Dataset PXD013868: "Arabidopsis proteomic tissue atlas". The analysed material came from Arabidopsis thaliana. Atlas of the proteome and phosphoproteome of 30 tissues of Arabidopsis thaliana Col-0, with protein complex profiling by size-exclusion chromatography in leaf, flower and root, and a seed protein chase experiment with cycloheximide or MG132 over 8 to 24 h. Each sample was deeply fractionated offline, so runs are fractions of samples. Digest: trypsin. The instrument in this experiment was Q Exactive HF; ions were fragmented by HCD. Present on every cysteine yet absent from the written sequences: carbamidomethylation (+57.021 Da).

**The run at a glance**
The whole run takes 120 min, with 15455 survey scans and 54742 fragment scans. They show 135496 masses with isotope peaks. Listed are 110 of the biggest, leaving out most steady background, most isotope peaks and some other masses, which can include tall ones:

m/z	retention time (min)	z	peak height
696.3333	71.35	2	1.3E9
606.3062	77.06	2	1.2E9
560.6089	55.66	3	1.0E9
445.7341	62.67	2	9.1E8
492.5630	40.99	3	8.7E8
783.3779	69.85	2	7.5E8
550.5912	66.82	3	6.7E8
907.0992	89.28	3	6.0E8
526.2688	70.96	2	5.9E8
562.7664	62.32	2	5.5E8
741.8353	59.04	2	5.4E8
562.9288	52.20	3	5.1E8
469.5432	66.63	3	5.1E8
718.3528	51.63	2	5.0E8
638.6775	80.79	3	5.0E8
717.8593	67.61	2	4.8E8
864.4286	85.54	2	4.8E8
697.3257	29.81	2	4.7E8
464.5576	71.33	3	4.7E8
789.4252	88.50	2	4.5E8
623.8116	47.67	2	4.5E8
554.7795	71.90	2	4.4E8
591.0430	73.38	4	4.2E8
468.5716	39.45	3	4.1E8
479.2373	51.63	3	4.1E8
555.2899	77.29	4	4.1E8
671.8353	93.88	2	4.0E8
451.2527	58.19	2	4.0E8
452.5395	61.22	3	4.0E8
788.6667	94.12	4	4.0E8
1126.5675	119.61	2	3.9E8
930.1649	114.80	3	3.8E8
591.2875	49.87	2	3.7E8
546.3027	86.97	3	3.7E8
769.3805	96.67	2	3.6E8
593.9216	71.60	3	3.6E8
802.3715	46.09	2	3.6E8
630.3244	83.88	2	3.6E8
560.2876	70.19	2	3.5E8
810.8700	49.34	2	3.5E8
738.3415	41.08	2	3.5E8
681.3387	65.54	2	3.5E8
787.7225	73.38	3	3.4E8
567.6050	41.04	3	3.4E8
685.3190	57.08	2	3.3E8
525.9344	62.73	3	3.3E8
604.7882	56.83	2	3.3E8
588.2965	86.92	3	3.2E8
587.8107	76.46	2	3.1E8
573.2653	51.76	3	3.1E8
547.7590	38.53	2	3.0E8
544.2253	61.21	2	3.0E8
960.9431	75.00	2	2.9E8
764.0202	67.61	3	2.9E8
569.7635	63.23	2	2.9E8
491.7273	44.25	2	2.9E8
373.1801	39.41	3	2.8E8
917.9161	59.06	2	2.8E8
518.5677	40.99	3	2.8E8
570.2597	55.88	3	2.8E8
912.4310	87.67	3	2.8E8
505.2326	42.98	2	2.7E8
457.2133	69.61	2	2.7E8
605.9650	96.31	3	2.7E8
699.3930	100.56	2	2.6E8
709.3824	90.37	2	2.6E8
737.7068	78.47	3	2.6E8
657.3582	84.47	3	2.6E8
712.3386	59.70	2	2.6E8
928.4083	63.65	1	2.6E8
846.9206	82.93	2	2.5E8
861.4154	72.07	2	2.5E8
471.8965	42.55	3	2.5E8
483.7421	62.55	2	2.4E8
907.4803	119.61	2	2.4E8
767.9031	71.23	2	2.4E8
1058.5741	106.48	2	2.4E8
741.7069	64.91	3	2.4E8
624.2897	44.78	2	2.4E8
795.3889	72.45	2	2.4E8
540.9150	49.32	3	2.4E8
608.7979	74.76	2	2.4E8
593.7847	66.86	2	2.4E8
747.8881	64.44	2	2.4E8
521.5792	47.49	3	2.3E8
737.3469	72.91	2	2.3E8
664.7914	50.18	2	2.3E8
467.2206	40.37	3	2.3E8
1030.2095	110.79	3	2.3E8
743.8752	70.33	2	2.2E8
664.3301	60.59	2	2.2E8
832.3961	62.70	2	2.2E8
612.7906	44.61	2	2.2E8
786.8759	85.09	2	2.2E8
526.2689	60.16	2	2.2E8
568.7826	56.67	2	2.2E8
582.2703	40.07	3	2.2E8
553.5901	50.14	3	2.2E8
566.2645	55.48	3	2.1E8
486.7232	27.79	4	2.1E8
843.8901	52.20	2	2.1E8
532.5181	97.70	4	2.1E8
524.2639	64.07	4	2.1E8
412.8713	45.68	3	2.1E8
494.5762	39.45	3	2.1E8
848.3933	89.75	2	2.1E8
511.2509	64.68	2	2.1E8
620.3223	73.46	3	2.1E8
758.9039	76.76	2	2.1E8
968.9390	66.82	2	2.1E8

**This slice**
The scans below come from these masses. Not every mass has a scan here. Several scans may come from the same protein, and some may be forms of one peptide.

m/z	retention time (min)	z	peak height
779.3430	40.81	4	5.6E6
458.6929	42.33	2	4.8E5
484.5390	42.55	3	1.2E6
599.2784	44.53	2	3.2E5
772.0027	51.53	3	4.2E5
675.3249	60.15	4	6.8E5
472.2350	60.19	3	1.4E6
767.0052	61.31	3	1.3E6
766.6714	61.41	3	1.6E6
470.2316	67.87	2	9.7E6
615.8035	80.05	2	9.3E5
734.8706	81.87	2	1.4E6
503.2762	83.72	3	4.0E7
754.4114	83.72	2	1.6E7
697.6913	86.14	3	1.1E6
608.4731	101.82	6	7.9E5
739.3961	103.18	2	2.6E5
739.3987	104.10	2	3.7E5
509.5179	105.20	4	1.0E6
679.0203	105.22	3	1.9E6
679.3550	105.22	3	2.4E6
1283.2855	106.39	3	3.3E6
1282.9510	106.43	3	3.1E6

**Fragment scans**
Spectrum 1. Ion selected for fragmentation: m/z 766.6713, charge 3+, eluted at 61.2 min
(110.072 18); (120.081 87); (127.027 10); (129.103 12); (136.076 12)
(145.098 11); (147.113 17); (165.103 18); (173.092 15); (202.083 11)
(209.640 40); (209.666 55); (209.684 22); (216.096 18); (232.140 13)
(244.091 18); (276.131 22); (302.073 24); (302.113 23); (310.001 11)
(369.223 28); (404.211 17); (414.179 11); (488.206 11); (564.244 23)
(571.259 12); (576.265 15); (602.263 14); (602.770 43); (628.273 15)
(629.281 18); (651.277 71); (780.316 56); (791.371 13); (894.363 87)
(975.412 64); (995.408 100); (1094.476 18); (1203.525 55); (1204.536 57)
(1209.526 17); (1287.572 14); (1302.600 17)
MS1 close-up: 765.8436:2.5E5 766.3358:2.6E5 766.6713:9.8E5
Peak labels:
  147.113 y(1) +K
  404.211 y(3) +QE
  564.244 y(4) +C
  651.277 y(5) +S
  780.316 y(6) +E
  894.363 y(7) +N
  995.408 y(8) +T
  1094.476 y(9) +V
  276.131 b(2) +FQ
  576.265 b(4) +YH
  975.412 b(8)
  488.206 b(8)^2
  1203.525 b(10) +ID
  602.263 b(10)^2
  1302.600 b(11) +V
  129.103 y(1)-H2O
  216.096 TN internal
  244.091 NE internal
  628.273 PMGNID internal
  110.072 imm. H
  120.081 imm. F
  136.076 imm. Y
  629.281 PMGNID internal iso1
  1204.536 b(10) iso1
Candidates: {"FQYHPMGNIDVTNESCQEK via the M+1 peak": 0.99}

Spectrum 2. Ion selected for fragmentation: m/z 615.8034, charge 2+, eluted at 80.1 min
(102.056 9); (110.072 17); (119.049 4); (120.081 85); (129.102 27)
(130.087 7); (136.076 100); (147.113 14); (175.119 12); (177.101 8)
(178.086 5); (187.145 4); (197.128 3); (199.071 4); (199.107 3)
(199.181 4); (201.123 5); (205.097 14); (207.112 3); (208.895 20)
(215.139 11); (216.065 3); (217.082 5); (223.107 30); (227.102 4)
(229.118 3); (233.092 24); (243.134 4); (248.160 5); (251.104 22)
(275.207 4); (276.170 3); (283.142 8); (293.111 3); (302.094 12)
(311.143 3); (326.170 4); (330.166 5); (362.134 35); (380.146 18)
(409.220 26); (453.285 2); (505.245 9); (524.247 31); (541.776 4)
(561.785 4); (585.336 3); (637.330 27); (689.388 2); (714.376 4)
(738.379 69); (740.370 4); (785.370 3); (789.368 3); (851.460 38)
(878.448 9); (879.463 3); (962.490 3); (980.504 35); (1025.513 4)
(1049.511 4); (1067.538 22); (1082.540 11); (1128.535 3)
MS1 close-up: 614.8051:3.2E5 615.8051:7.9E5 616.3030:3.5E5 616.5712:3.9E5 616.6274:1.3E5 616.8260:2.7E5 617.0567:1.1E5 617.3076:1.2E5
Peak labels:
  175.119 y(1) +R
  409.220 y(3) +SF
  524.247 y(4) +D
  637.330 y(5) +L
  738.379 y(6) +T
  851.460 y(7) +L
  980.504 y(8) +E
  1067.538 y(9) +S
  251.104 b(2) +YS
  380.146 b(3) +E
  962.490 y(8)-H2O
  233.092 b(2)-H2O
  362.134 b(3)-H2O
  223.107 a(2)
  187.145 LT-CO internal
  197.128 LT-H2O internal
  199.071 SE-H2O internal
  201.123 LD-CO internal
  215.139 LT internal
  217.082 SE internal
  229.118 LD internal
  243.134 EL internal
  330.166 SEL internal
  102.056 imm. E
  120.081 imm. F
  136.076 imm. Y
Candidates: {"YSELTLDSFR": 0.99}

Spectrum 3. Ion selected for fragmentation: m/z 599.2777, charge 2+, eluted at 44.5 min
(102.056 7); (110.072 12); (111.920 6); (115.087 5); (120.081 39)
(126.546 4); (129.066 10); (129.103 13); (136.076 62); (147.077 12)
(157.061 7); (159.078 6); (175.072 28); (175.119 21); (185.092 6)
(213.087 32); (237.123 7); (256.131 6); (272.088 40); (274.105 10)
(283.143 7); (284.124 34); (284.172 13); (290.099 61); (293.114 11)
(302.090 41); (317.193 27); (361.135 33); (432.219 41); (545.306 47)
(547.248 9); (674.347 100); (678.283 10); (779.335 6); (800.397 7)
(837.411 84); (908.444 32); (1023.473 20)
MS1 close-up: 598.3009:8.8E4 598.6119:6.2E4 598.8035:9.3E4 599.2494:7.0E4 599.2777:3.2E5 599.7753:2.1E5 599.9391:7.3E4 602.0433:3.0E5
Peak labels:
  175.119 y(1) +R
  317.193 y(3) +AA
  432.219 y(4) +D
  545.306 y(5) +L
  674.347 y(6) +E
  837.411 y(7) +Y
  908.444 y(8) +A
  1023.473 y(9) +D
  175.072 b(2) +SS
  290.099 b(3) +D
  361.135 b(4) +A
  547.248 y(10)-NH3^2
  157.061 b(2)-H2O
  272.088 b(3)-H2O
  147.077 a(2)
  274.105 SDA internal
  293.114 YE internal
  102.056 imm. E
  136.076 imm. Y
Candidates: {"SSDAYELDAAR": 0.90}

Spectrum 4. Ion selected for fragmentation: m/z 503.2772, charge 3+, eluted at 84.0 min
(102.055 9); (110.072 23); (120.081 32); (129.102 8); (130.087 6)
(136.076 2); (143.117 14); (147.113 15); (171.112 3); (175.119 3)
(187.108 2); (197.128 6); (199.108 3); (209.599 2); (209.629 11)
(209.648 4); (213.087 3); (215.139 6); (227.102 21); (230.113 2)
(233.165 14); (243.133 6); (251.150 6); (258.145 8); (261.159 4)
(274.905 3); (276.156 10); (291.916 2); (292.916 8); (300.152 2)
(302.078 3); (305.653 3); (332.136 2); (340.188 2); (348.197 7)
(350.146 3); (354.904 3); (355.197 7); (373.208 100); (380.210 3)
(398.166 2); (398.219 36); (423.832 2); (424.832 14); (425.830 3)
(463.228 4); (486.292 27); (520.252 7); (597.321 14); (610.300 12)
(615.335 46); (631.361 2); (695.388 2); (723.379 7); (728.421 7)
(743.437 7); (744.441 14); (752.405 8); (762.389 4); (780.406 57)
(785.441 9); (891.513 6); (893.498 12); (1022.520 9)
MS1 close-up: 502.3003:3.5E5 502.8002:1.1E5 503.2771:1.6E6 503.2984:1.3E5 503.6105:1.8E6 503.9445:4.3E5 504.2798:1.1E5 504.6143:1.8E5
Peak labels:
  147.113 y(1) +K
  276.156 y(2) +E
  373.208 y(3) +P
  187.108 y(3)^2
  486.292 y(4) +L
  615.335 y(5) +E
  728.421 y(6) +I
  785.441 y(7) +G
  261.159 b(2) +FL
  398.219 b(3) +H
  610.300 b(5) +PD
  305.653 b(5)^2
  723.379 b(6) +L
  780.406 b(7) +G
  129.102 y(1)-H2O
  130.087 y(1)-NH3
  258.145 y(2)-H2O
  355.197 y(3)-H2O
  597.321 y(5)-H2O
  380.210 b(3)-H2O
  762.389 b(7)-H2O
  233.165 a(2)
  695.388 a(6)
  752.405 a(7)
  143.117 LG-CO internal
  171.112 LG internal
  199.108 PE-CO internal
  213.087 PD internal
  215.139 IE-CO internal
  227.102 PE internal
  243.133 IE internal
  251.150 LH internal
  340.188 ELP internal
  350.146 HPD internal
  463.228 LHPD internal
  102.055 imm. E
  110.072 imm. H
  120.081 imm. F
Candidates: {"FLHPDLGIELPEK": 0.99}

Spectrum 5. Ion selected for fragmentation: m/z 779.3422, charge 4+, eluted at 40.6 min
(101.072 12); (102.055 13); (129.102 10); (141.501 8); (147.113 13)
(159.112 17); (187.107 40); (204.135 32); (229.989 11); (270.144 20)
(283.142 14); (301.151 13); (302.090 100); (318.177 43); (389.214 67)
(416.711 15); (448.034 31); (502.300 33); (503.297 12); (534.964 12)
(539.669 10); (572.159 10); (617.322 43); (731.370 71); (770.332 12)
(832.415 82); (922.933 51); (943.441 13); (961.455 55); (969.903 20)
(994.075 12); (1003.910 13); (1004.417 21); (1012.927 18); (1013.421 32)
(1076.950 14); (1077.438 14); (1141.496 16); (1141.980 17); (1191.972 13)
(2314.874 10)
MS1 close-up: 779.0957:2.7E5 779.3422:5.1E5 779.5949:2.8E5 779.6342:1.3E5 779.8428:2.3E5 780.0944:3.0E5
Peak labels:
  147.113 y(1) +K
  204.135 y(2) +G
  318.177 y(3) +N
  389.214 y(4) +A
  502.300 y(5) +L
  731.370 y(7) +ND
  832.415 y(8) +T
  416.711 y(8)^2
  961.455 y(9) +E
  187.107 b(2) +VS
  617.322 b(6)
  969.903 b(18)^2
  1013.421 b(19)^2 +S
  1077.438 b(20)^2 +Q
  1141.980 b(21)^2 +E
  129.102 y(1)-H2O
  301.151 y(3)-NH3
  943.441 y(9)-H2O
  270.144 b(3)-H2O
  1004.417 b(19)-H2O^2
  159.112 a(2)
  101.072 imm. Q
  102.055 imm. E
Candidates: {"VSTLTN[Deamidated]GHSNGNHQMEDDSQETNDLANGK": 0.30, "VSTLTNGHSN[Deamidated]GNHQMEDDSQETNDLANGK": 0.25, "VSTLTNGHSNGNHQMEDDSQETNDLANGK via the M+1 peak": 0.25, "VSTLTNGHSNGN[Deamidated]HQMEDDSQETNDLANGK": 0.05}
A deamidated peptide is hard to tell from a heavier isotope of the unmodified one.

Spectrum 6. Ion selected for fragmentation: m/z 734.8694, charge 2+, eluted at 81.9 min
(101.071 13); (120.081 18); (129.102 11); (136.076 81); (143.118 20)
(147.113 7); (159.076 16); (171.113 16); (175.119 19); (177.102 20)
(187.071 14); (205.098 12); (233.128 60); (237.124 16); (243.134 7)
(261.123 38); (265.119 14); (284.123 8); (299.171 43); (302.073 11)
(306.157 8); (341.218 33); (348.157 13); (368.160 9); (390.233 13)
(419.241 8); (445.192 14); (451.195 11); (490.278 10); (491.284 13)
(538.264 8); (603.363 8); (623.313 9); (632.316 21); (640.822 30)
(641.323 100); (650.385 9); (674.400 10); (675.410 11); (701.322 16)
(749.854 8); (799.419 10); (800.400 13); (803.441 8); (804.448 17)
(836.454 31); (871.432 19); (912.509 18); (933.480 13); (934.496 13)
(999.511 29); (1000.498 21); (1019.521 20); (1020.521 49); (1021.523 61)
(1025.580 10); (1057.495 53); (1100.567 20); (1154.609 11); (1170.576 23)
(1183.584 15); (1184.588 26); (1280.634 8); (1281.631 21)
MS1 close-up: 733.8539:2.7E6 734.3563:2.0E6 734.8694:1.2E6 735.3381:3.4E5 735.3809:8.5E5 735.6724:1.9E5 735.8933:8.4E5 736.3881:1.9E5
Peak labels:
  175.119 y(1) +R
  538.264 y(4) +EYA
  701.322 y(5) +Y
  800.400 y(6) +V
  871.432 y(7) +A
  1057.495 y(9) +GE
  1170.576 y(10) +L
  171.113 b(2) +GI
  299.171 b(3) +Q
  1280.634 y(11)-H2O
  640.822 y(11)-H2O^2
  143.118 a(2)
  101.071 imm. Q
  136.076 imm. Y
Candidates: {"GIQLGEAVYEYAR": 0.90}
Likely co-fragmented peptide: GEPYSEEAIALMR/2 at m/z 733.35, with b(2) 187.071, b(3) 284.123, y(2) 306.157, y(3) 419.241, y(4) 490.278, y(5) 603.363, y(6) 674.400, y(7) 803.441, y(9) 1019.521

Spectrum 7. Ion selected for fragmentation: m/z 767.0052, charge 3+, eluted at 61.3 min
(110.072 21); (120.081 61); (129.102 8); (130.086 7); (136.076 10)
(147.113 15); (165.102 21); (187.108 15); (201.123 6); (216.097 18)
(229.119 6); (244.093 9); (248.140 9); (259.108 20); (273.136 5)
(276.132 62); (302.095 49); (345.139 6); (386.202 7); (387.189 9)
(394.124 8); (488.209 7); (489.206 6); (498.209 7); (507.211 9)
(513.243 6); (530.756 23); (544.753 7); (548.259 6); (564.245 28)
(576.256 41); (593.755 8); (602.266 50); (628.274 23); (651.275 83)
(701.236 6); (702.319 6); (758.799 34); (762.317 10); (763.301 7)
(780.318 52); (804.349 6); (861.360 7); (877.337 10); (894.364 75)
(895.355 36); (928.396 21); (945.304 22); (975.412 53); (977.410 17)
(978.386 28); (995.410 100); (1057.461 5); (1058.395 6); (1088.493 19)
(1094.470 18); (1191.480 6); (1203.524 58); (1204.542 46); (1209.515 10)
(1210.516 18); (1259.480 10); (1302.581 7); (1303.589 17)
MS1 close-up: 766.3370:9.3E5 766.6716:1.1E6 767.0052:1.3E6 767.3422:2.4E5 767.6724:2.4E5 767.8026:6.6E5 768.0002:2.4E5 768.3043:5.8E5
Peak labels:
  147.113 y(1) +K
  564.245 y(4) +CQE
  651.275 y(5) +S
  780.318 y(6) +E
  894.364 y(7) +N
  995.410 y(8) +T
  498.209 y(8)^2
  1094.470 y(9) +V
  1209.515 y(10) +D
  276.132 b(2) +FQ
  576.256 b(4) +YH
  804.349 b(6) +PM
  861.360 b(7) +G
  975.412 b(8) +N
  488.209 b(8)^2
  1088.493 b(9) +I
  544.753 b(9)^2
  1203.524 b(10) +D
  602.266 b(10)^2
  1302.581 b(11) +V
  702.319 b(12)^2 +T
  129.102 y(1)-H2O
  130.086 y(1)-NH3
  386.202 y(3)-H2O
  387.189 y(3)-NH3
  762.317 y(6)-H2O
  763.301 y(6)-NH3
  877.337 y(7)-NH3
  977.410 y(8)-H2O
  978.386 y(8)-NH3
  489.206 y(8)-H2O^2
  1191.480 y(10)-H2O
  259.108 b(2)-NH3
  593.755 b(10)-NH3^2
  248.140 a(2)
  548.259 a(4)
  201.123 VT internal
  216.097 TN internal
  229.119 ID internal
  244.093 NE internal
  345.139 TNE internal
  628.274 PMGNID internal
  110.072 imm. H
  120.081 imm. F
  136.076 imm. Y
  1210.516 y(10) iso1
  1303.589 b(11) iso1
Candidates: {"FQYHPMGNIDVTNESCQEK via the M+2 peak": 0.99}

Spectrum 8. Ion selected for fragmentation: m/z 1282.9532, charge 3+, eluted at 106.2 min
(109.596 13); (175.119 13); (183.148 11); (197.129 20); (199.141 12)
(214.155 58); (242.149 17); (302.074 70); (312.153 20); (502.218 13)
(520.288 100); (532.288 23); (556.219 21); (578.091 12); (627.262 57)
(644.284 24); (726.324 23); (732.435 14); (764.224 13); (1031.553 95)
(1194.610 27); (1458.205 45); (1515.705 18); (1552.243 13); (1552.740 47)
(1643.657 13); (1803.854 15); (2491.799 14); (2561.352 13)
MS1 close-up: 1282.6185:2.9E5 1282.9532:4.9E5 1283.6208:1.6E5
Peak labels:
  175.119 y(1) +R
  520.288 y(4) +PFT
  732.435 y(6) +LV
  1031.553 y(9) +PSD
  1194.610 y(10) +Y
  1458.205 y(27)^2
  1552.243 y(29)^2 +ST
  242.149 b(2) +QI
  644.284 b(6)
  312.153 b(3)-NH3
  556.219 b(5)-NH3
  627.262 b(6)-NH3
  726.324 b(7)-NH3
  214.155 a(2)
  197.129 VP internal
  1552.740 y(29)^2 iso1
Candidates: {"QISEDAVSTPCGLSFGSHGLTGSSYIYPSDLVPFTR via the M+1 peak": 0.90}

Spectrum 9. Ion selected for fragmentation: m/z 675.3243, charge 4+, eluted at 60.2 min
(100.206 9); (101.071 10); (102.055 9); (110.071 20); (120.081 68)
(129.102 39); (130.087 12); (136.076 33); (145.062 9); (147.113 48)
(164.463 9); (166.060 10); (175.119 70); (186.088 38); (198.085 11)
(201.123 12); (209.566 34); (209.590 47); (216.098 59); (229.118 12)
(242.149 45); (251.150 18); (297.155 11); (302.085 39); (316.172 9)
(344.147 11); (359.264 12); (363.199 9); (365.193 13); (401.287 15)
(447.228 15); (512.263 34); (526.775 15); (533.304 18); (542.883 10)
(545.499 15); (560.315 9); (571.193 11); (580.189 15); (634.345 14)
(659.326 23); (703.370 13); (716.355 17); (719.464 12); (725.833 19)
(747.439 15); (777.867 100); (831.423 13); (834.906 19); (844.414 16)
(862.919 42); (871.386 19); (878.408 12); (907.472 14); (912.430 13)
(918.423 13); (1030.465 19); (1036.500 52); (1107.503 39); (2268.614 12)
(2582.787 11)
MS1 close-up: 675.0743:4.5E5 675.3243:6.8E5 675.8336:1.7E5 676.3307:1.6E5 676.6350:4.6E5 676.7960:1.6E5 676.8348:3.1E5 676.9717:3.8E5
Peak labels:
  175.119 y(1) +R
  703.370 y(6)
  831.423 y(7) +Q
  777.867 y(13)^2
  862.919 y(15)^2 +GL
  251.150 b(2) +IH
  365.193 b(3) +N
  512.263 b(4) +F
  659.326 b(5) +F
  716.355 b(6) +G
  844.414 b(7) +Q
  1030.465 b(9) +EG
  725.833 y(12)-NH3^2
  918.423 y(16)-H2O^2
  101.071 imm. Q
  102.055 imm. E
  110.071 imm. H
  120.081 imm. F
Candidates: {"IHNFFGQEGLSQDQQHQSQVVDR via the M+1 peak": 0.99}

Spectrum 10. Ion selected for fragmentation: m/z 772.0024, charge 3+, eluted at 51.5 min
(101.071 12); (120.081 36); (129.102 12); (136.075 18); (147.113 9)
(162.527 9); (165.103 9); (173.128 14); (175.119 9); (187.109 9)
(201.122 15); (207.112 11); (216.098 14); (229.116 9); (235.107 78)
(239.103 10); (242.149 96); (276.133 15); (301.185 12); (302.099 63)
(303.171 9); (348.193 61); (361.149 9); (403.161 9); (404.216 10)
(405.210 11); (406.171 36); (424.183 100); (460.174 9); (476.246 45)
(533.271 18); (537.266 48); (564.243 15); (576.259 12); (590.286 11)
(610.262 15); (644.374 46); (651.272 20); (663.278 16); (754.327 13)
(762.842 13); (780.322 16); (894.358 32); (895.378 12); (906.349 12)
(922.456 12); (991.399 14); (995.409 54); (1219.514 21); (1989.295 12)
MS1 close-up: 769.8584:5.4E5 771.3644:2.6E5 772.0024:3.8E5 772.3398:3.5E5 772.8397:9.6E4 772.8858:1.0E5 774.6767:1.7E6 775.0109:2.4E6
Peak labels:
  147.113 y(1) +K
  404.216 y(3) +QE
  564.243 y(4) +C
  651.272 y(5) +S
  780.322 y(6) +E
  894.358 y(7) +N
  995.409 y(8) +T
  276.133 b(2) +FQ
  576.259 b(4) +YH
  991.399 b(8)
  1219.514 b(10) +ID
  610.262 b(10)^2
  129.102 y(1)-H2O
  101.071 imm. Q
  120.081 imm. F
  136.075 imm. Y
Candidates: {"FQYHPM[Oxidation]GNIDVTNESCQEK via the M+1 peak": 0.98}

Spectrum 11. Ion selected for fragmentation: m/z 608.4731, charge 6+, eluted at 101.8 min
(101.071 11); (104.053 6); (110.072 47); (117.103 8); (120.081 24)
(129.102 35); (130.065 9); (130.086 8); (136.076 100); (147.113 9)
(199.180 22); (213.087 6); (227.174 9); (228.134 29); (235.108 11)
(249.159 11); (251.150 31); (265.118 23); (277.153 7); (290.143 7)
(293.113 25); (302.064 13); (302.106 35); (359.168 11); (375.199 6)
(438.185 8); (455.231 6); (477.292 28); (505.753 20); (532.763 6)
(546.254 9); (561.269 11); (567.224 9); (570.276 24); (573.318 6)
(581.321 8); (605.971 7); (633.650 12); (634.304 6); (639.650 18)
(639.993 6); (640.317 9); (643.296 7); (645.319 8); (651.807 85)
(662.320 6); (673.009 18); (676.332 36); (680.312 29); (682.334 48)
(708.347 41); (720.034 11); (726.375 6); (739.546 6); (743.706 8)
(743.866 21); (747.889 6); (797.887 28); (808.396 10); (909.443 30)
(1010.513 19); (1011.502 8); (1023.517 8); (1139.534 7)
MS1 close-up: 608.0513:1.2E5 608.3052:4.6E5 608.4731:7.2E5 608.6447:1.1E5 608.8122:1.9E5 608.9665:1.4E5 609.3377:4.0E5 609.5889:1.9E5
Peak labels:
  147.113 y(1) +K
  438.185 y(3) +CM
  567.224 y(4) +E
  680.312 y(5) +L
  808.396 y(6) +K
  909.443 y(7) +T
  455.231 y(7)^2
  1010.513 y(8) +T
  505.753 y(8)^2
  1139.534 y(9) +E
  570.276 y(9)^2
  651.807 y(10)^2 +Y
  708.347 y(11)^2 +I
  743.866 y(12)^2 +A
  228.134 b(2) +VQ
  375.199 b(3) +F
  640.317 b(5) +HQ
  546.254 b(9)^2
  676.332 b(11)^2 +FL
  605.971 b(15)^3
  639.650 b(16)^3 +T
  682.334 b(17)^3 +Q
  720.034 b(18)^3 +L
  743.706 b(19)^3 +A
  129.102 y(1)-H2O
  130.086 y(1)-NH3
  561.269 y(9)-H2O^2
  643.296 y(10)-NH3^2
  249.159 IY-CO internal
  265.118 YE-CO internal
  277.153 IY internal
  293.113 YE internal
  101.071 imm. Q
  104.053 imm. M
  110.072 imm. H
  120.081 imm. F
  136.076 imm. Y
Candidates: {"VQFHQDQAHFLVVHETQLAIYETTKLECMK via the M+2 peak": 0.95, "VQFHQDQAHFLVVHETQ[Deamidated]LAIYETTKLECMK via the M+1 peak": 0.05}
A deamidated peptide is hard to tell from a heavier isotope of the unmodified one.

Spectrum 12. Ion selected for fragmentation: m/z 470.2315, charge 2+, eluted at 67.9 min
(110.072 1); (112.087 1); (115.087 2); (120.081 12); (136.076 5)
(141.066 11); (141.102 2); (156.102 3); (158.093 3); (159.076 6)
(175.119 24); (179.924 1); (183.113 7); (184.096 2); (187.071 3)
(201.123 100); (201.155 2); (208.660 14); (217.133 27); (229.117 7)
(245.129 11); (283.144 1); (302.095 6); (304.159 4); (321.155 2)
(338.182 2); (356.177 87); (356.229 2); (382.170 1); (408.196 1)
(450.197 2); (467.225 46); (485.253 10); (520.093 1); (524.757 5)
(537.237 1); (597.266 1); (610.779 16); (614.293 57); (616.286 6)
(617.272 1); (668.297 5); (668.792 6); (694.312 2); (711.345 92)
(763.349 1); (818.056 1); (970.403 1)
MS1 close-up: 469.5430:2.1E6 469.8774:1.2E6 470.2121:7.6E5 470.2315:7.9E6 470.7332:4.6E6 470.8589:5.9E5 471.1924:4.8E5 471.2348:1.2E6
Peak labels:
  175.119 y(1) +R
  304.159 y(2) +E
  467.225 y(3) +Y
  614.293 y(4) +F
  711.345 y(5) +P
  356.177 y(5)^2
  229.117 b(2) +DL
  158.093 y(1)-NH3
  450.197 y(3)-NH3
  597.266 y(4)-NH3
  694.312 y(5)-NH3
  201.123 a(2)
  217.133 PF-CO internal
  245.129 PF internal
  537.237 PFYE internal
  112.087 imm. R-NH3
  120.081 imm. F
  136.076 imm. Y
Candidates: {"DLPFYER": 0.99}

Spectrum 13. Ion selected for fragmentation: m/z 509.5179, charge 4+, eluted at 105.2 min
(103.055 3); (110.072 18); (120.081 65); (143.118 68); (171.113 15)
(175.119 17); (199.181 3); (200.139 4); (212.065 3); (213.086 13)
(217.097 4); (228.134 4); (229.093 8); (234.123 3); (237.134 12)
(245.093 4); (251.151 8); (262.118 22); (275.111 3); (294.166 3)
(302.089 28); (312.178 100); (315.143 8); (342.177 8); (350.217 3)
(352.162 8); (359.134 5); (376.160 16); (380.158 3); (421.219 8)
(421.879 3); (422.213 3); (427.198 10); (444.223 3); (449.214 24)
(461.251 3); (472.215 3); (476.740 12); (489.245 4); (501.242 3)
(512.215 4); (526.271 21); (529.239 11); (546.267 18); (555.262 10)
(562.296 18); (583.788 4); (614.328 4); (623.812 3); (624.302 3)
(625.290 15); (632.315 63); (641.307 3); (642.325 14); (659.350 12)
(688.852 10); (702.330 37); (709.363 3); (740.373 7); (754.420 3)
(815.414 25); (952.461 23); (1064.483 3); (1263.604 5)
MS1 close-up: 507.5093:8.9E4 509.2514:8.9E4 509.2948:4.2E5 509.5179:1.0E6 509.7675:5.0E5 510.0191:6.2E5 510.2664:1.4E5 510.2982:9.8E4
Peak labels:
  175.119 y(1) +R
  312.178 y(2) +H
  555.262 y(4) +QD
  702.330 y(5) +F
  815.414 y(6) +I
  476.740 y(7)^2 +H
  526.271 y(8)^2 +V
  583.788 y(9)^2 +D
  632.315 y(10)^2 +P
  421.879 y(10)^3
  688.852 y(11)^2 +L
  171.113 b(2) +GI
  546.267 b(5) +FNN
  659.350 b(6) +L
  294.166 y(2)-H2O
  529.239 b(5)-NH3
  642.325 b(6)-NH3
  754.420 b(7)-H2O
  143.118 a(2)
  200.139 NL-CO internal
  213.086 PD internal
  228.134 NL internal
  229.093 NN internal
  234.123 FN-CO internal
  237.134 VH internal
  251.151 HI internal
  262.118 FN internal
  342.177 NNL internal
  350.217 VHI internal
  352.162 DVH internal
  376.160 FNN internal
  449.214 PDVH internal
  489.245 IFNN internal
  562.296 PDVHI internal
  709.363 PDVHIF internal
  110.072 imm. H
  120.081 imm. F
  422.213 y(10)^3 iso1
Candidates: {"GIFNNLLPDVHIFQDHR": 0.99}

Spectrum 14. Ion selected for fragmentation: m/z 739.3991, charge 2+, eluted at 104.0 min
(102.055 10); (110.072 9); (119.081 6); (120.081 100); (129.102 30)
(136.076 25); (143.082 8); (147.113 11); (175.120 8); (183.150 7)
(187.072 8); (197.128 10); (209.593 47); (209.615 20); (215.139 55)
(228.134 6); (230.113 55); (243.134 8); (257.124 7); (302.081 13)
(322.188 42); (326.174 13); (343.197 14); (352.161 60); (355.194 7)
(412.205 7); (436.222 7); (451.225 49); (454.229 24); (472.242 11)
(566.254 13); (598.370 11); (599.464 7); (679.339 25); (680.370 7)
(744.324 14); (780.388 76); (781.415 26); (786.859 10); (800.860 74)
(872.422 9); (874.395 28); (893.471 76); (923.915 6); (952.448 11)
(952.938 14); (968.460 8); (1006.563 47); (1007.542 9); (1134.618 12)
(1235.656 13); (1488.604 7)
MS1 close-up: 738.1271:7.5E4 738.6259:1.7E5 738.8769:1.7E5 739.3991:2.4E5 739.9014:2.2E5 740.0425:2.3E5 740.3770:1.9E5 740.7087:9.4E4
Peak labels:
  175.120 y(1) +R
  322.188 y(2) +F
  566.254 y(4) +EN[Deamidated]
  679.339 y(5) +L
  780.388 y(6) +T
  893.471 y(7) +L
  1006.563 y(8) +L
  1134.618 y(9) +Q
  1235.656 y(10) +T
  243.134 b(2) +EI
  472.242 b(4) +TQ
  326.174 b(3)-H2O
  454.229 b(4)-H2O
  102.055 a(1)
  215.139 a(2)
  230.113 TQ internal
  343.197 ITQ internal
  120.081 imm. F
Candidates: {"EITQLLTLEN[Deamidated]FR": 0.98}

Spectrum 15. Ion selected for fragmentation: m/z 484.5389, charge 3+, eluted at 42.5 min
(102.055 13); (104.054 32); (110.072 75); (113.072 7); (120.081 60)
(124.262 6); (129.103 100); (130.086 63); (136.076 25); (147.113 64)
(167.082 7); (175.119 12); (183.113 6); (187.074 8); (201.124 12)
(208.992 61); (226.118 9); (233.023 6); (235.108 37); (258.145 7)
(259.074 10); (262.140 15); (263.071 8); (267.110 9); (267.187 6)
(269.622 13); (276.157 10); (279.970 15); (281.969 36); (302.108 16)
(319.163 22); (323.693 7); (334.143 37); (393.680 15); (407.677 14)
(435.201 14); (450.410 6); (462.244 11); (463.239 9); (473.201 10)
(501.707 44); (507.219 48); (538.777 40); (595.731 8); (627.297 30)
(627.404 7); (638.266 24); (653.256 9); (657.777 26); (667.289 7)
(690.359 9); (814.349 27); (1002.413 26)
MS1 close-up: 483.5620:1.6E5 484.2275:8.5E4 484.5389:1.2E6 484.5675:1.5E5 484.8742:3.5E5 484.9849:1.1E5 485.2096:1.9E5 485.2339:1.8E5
Peak labels:
  147.113 y(1) +K
  262.140 y(2) +D
  319.163 y(3) +G
  507.219 y(5) +GM
  638.266 y(6) +M
  657.777 y(11)^2
  267.110 b(2) +HE
  269.622 b(4)^2 +RD
  667.289 b(5) +E
  334.143 b(5)^2
  814.349 b(6) +F
  407.677 b(6)^2
  473.201 b(7)^2 +M
  1002.413 b(8) +G
  501.707 b(8)^2
  595.731 b(10)^2 +MG
  653.256 b(11)^2 +D
  129.103 y(1)-H2O
  130.086 y(1)-NH3
  102.055 imm. E
  104.054 imm. M
  110.072 imm. H
  120.081 imm. F
Candidates: {"HERDEFMGMGDK": 0.99}

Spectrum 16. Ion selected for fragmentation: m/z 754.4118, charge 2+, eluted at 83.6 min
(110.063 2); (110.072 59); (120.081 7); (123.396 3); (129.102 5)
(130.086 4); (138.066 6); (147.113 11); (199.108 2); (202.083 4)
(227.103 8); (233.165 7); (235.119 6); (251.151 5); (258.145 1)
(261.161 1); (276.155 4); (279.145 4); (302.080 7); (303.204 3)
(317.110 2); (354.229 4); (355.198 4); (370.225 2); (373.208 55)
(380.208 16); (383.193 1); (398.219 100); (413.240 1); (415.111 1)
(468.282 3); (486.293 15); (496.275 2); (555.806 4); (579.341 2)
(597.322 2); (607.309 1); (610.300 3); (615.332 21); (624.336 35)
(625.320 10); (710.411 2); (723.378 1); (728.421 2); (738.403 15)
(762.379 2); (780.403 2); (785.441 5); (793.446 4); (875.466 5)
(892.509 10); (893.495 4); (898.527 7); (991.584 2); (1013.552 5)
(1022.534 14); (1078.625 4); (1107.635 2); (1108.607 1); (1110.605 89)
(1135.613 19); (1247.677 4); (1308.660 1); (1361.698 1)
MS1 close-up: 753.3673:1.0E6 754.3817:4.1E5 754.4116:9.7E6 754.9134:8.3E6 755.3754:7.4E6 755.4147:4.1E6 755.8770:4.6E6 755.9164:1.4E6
The same neutral mass as scan 4, at another charge and at about the same time. Recurring here: scan 4's b(7), y(1), y(2), y(3), y(4), y(5), y(6) and y(7).
Peak labels:
  147.113 y(1) +K
  276.155 y(2) +E
  373.208 y(3) +P
  486.293 y(4) +L
  615.332 y(5) +E
  728.421 y(6) +I
  785.441 y(7) +G
  898.527 y(8) +L
  1013.552 y(9) +D
  1110.605 y(10) +P
  555.806 y(10)^2
  1247.677 y(11) +H
  624.336 y(11)^2
  261.161 b(2) +FL
  398.219 b(3) +H
  610.300 b(5) +PD
  723.378 b(6) +L
  780.403 b(7) +G
  893.495 b(8) +I
  1022.534 b(9) +E
  1135.613 b(10) +L
  1361.698 b(12) +PE
  129.102 y(1)-H2O
  130.086 y(1)-NH3
  258.145 y(2)-H2O
  355.198 y(3)-H2O
  468.282 y(4)-H2O
  597.322 y(5)-H2O
  710.411 y(6)-H2O
  380.208 b(3)-H2O
  233.165 a(2)
  370.225 a(3)
  199.108 PE-CO internal
  227.103 PE internal
  235.119 HP internal
  251.151 LH internal
  383.193 PDLG internal
  413.240 LGIE internal
  496.275 PDLGI internal
  625.320 PDLGIE internal
  110.072 imm. H
  120.081 imm. F
Candidates: {"FLHPDLGIELPEK": 0.99}
Likely co-fragmented peptide: SNDDSVVDVYLGVK/2 at m/z 755.38, with b(2) 202.083, y(3) 303.204, b(3) 317.110, y(7) 793.446, y(8) 892.509, y(9) 991.584, y(12) 1308.660

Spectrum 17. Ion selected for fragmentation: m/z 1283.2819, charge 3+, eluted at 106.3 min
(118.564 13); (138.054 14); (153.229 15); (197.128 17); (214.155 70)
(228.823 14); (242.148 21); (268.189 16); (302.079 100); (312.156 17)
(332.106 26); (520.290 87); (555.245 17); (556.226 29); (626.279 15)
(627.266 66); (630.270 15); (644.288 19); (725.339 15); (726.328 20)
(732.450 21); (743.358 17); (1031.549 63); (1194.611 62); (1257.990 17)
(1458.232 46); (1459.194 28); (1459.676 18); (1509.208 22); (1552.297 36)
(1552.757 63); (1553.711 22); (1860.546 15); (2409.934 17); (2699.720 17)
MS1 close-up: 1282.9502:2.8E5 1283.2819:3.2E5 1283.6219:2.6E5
Peak labels:
  520.290 y(4)
  732.450 y(6) +LV
  1031.549 y(9) +PSD
  1194.611 y(10) +Y
  1458.232 y(27)^2
  242.148 b(2) +QI
  644.288 b(6)
  743.358 b(7) +V
  312.156 b(3)-NH3
  555.245 b(5)-H2O
  556.226 b(5)-NH3
  626.279 b(6)-H2O
  627.266 b(6)-NH3
  725.339 b(7)-H2O
  726.328 b(7)-NH3
  214.155 a(2)
  197.128 VP internal
Candidates: {"QISEDAVSTPCGLSFGSHGLTGSSYIYPSDLVPFTR via the M+2 peak": 0.60, "another sequence or form": 0.40}

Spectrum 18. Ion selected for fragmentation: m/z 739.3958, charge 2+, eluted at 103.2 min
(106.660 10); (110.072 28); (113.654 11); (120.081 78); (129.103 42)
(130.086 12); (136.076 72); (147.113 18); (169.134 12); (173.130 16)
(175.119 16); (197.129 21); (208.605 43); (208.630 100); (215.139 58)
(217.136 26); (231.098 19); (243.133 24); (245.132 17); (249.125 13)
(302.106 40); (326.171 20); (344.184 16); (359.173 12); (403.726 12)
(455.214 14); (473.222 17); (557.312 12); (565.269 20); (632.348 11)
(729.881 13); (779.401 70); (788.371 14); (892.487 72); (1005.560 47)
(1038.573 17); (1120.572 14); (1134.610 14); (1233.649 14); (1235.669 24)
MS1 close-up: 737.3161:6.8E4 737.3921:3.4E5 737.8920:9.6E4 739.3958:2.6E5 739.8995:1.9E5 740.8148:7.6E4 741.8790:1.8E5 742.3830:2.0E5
Same precursor as scan 14. A modification may sit on another residue here, which would move the fragments between the two sites. Shared peaks include that scan's b(2), y(1), y(9) and y(10).
Peak labels:
  175.119 y(1) +R
  565.269 y(4) +ENF
  779.401 y(6) +TL
  892.487 y(7) +L
  1005.560 y(8) +L
  1134.610 y(9) +Q[Deamidated]
  1235.669 y(10) +T
  243.133 b(2) +EI
  344.184 b(3) +T
  473.222 b(4) +Q[Deamidated]
  326.171 b(3)-H2O
  455.214 b(4)-H2O
  215.139 a(2)
  231.098 TQ[Deamidated] internal
  120.081 imm. F
Candidates: {"EITQ[Deamidated]LLTLENFR": 0.99}

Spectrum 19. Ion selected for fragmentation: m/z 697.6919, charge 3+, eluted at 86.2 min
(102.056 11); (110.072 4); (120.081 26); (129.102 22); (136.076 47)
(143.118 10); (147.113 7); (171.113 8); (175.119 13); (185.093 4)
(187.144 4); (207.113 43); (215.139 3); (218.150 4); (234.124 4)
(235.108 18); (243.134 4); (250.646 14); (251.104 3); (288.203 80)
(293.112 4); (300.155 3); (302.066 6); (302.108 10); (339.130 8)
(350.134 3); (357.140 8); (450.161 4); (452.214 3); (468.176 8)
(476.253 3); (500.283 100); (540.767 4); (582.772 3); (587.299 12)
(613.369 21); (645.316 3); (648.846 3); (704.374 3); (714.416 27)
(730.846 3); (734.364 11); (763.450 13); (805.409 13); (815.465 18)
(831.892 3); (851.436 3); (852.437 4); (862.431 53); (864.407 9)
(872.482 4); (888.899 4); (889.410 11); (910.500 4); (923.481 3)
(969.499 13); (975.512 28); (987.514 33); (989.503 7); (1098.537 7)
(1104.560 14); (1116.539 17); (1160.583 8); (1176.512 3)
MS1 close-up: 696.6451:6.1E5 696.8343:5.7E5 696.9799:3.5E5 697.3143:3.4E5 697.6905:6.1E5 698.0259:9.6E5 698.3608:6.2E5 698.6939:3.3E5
Peak labels:
  175.119 y(1) +R
  288.203 y(2) +L
  500.283 y(4) +PD
  250.646 y(4)^2
  613.369 y(5) +I
  714.416 y(6) +T
  815.465 y(7) +T
  872.482 y(8) +G
  987.514 y(9) +N[Deamidated]
  1116.539 y(10) +E
  587.299 b(5)
  734.364 b(6) +F
  805.409 b(7) +A
  862.431 b(8) +G
  975.512 b(9) +L
  1104.560 b(10) +E
  969.499 y(9)-H2O
  1098.537 y(10)-H2O
  730.846 b(14)-H2O^2
  143.118 GL-CO internal
  171.113 GL internal
  187.144 TI-CO internal
  215.139 TI internal
  243.134 LE internal
  300.155 GLE internal
  102.056 imm. E
  120.081 imm. F
Candidates: {"KLETDFAGLEN[Deamidated]GTTIPDLR": 0.90}

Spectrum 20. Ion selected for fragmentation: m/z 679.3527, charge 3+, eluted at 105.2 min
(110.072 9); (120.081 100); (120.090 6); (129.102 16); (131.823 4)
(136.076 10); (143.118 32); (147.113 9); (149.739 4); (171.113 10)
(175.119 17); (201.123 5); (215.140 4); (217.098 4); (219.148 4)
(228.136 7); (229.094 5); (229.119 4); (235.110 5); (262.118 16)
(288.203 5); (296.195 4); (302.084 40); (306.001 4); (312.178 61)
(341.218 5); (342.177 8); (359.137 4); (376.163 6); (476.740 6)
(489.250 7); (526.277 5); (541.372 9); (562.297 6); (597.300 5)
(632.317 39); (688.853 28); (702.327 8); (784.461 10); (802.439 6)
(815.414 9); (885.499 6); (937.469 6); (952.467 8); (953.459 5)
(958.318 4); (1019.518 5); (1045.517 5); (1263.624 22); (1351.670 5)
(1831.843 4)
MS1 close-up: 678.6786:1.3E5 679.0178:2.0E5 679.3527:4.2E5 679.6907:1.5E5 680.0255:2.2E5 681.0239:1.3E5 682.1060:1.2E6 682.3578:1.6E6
Peak labels:
  175.119 y(1) +R
  312.178 y(2) +H
  702.327 y(5) +FQD
  815.414 y(6) +I
  952.467 y(7) +H
  476.740 y(7)^2
  526.277 y(8)^2 +V
  1263.624 y(10) +PD
  632.317 y(10)^2
  688.853 y(11)^2 +L
  171.113 b(2) +GI
  143.118 a(2)
  228.136 NL internal
  229.094 NN internal
  262.118 FN internal
  341.218 NLL internal
  342.177 NNL internal
  376.163 FNN internal
  562.297 PDVHI internal
  110.072 imm. H
  120.081 imm. F
Candidates: {"GIFNNLLPDVHIFQDHR via the M+1 peak": 0.50, "GIFN[Deamidated]NLLPDVHIFQDHR": 0.25, "GIFNN[Deamidated]LLPDVHIFQDHR": 0.20}
A deamidated peptide is hard to tell from a heavier isotope of the unmodified one.

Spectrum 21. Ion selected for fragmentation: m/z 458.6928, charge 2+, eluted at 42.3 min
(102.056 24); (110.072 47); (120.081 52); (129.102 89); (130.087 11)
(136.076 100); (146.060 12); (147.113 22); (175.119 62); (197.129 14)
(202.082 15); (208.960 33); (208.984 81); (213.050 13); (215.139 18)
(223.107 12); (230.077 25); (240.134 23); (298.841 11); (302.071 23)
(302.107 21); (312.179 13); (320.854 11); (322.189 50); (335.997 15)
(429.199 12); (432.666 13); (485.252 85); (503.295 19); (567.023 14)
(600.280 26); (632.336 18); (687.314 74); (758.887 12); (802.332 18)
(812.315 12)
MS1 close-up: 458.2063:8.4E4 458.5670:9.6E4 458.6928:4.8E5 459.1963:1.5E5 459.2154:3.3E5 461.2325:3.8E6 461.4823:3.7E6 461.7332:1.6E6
Peak labels:
  175.119 y(1) +R
  322.189 y(2) +F
  485.252 y(3) +Y
  600.280 y(4) +D
  687.314 y(5) +S
  802.332 y(6) +D
  230.077 b(2) +ND
  213.050 b(2)-NH3
  202.082 a(2)
  120.081 imm. F
  136.076 imm. Y
Candidates: {"NDSDYFR": 0.99}

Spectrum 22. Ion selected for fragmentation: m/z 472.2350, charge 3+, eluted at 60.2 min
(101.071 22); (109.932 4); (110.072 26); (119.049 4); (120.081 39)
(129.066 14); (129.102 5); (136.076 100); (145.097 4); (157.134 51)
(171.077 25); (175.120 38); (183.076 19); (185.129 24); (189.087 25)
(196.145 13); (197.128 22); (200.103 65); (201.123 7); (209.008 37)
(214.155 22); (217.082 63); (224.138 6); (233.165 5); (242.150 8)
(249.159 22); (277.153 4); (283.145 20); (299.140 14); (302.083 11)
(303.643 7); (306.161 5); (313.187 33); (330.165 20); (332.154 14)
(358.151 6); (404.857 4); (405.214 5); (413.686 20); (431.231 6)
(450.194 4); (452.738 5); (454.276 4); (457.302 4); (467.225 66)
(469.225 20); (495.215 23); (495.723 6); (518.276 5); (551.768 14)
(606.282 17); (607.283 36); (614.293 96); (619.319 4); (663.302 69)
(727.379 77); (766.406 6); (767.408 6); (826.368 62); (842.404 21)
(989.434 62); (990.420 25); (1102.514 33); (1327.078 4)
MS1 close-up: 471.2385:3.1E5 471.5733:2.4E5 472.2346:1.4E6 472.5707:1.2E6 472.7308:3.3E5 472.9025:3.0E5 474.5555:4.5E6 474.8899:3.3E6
Peak labels:
  175.120 y(1) +R
  306.161 y(2) +M
  469.225 y(3) +Y
  606.282 y(4) +H
  303.643 y(4)^2
  663.302 y(5) +G
  332.154 y(5)^2
  826.368 y(6) +Y
  413.686 y(6)^2
  989.434 y(7) +Y
  495.215 y(7)^2
  1102.514 y(8) +L
  551.768 y(8)^2
  185.129 b(2) +IA
  313.187 b(3) +Q
  607.283 y(9)-NH3^2
  157.134 a(2)
  200.103 AQ internal
  214.155 QL-CO internal
  242.150 QL internal
  249.159 LY-CO internal
  277.153 LY internal
  358.151 YGH internal
  405.214 QLY internal
  101.071 imm. Q
  110.072 imm. H
  136.076 imm. Y
Candidates: {"IAQLYYGHYMR": 0.99}
Likely co-fragmented peptide: TDLFYER/2 at m/z 472.23, with b(2) 217.082, b(3) 330.165, y(3) 467.225, y(4) 614.293, y(5) 727.379, y(6) 842.404

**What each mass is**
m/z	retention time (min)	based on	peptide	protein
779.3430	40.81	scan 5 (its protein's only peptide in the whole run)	VSTLTN[Deamidated]GHSNGNHQMEDDSQETNDLANGK (uncertain)	AT4g30600/F17I23_60 (Q9M0A0) (rests on one peptide)
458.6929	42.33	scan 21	NDSDYFR	CAT8
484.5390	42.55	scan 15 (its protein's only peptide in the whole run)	HERDEFMGMGDK	RNA-binding (RRM/RBD/RNP motifs) family protein (A0A1I9LQK5) (rests on one peptide)
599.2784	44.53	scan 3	SSDAYELDAAR	CAT8
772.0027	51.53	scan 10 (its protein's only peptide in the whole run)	FQYHPM[Oxidation]GNIDVTNESCQEK via the M+1 peak	F13G24.140 (rests on one peptide)
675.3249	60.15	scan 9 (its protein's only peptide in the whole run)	IHNFFGQEGLSQDQQHQSQVVDR via the M+1 peak	F13G24.140 (rests on one peptide)
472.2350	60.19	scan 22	IAQLYYGHYMR	Signal transducer, putative (DUF3550/UPF0682) (F4J153)
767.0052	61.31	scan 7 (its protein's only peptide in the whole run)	FQYHPMGNIDVTNESCQEK via the M+2 peak	F13G24.140 (rests on one peptide)
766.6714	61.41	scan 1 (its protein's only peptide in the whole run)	FQYHPMGNIDVTNESCQEK via the M+1 peak	F13G24.140 (rests on one peptide)
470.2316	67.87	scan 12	DLPFYER	Signal transducer, putative (DUF3550/UPF0682) (F4J153)
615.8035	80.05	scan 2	YSELTLDSFR	Signal transducer, putative (DUF3550/UPF0682) (F4J153)
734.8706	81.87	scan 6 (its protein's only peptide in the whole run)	GIQLGEAVYEYAR	T7N9.21 (Q9LFX3) (rests on one peptide)
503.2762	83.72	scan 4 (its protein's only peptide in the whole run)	FLHPDLGIELPEK	PSS1 (rests on one peptide)
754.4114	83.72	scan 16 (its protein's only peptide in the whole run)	FLHPDLGIELPEK	PSS1 (rests on one peptide)
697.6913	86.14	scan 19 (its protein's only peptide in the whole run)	KLETDFAGLEN[Deamidated]GTTIPDLR	F13G24.140 (rests on one peptide)
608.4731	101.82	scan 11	VQFHQDQAHFLVVHETQLAIYETTKLECMK via the M+2 peak	TPL
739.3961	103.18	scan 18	EITQ[Deamidated]LLTLENFR	TPL (or a close relative)
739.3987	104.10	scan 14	EITQLLTLEN[Deamidated]FR	TPL (or a close relative)
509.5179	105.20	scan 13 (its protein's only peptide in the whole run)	GIFNNLLPDVHIFQDHR	At5g22100 (rests on one peptide)
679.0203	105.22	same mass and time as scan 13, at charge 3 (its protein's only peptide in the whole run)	GIFNNLLPDVHIFQDHR	At5g22100 (rests on one peptide)
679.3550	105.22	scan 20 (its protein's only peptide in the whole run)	GIFNNLLPDVHIFQDHR via the M+1 peak (uncertain)	At5g22100 (rests on one peptide)
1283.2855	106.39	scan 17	QISEDAVSTPCGLSFGSHGLTGSSYIYPSDLVPFTR via the M+2 peak (uncertain)	Signal transducer, putative (DUF3550/UPF0682) (F4J153), if the peptide is right
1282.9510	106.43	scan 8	QISEDAVSTPCGLSFGSHGLTGSSYIYPSDLVPFTR via the M+1 peak	Signal transducer, putative (DUF3550/UPF0682) (F4J153)

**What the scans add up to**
- Scans 1, 7, 9, 10 and 19: 3 peptides of Uncharacterized protein F13G24.140 (F13G24.140, Q9SD90). These scans cover residues 10-32, 715-733 and 1446-1464 of its 1540 residues.
- Scans 2, 8, 12 and 22: 4 peptides of Signal transducer, putative (DUF3550/UPF0682) (At3g03570, F4J153). These scans cover residues 33-39, 84-94, 238-247 and 381-416 of its 607 residues. Scan 17 may belong here too.
- Scans 3 and 21: 2 peptides of Cationic amino acid transporter 8, vacuolar (CAT8, Q9SHH0). These scans cover residues 64-74 and 195-201 of its 590 residues.
- Scans 11, 14 and 18: 2 peptides of Protein TOPLESS (TPL, Q94AI7). These scans cover residues 114-125 and 975-1004 of its 1131 residues. 1 of the peptides could also come from a close relative.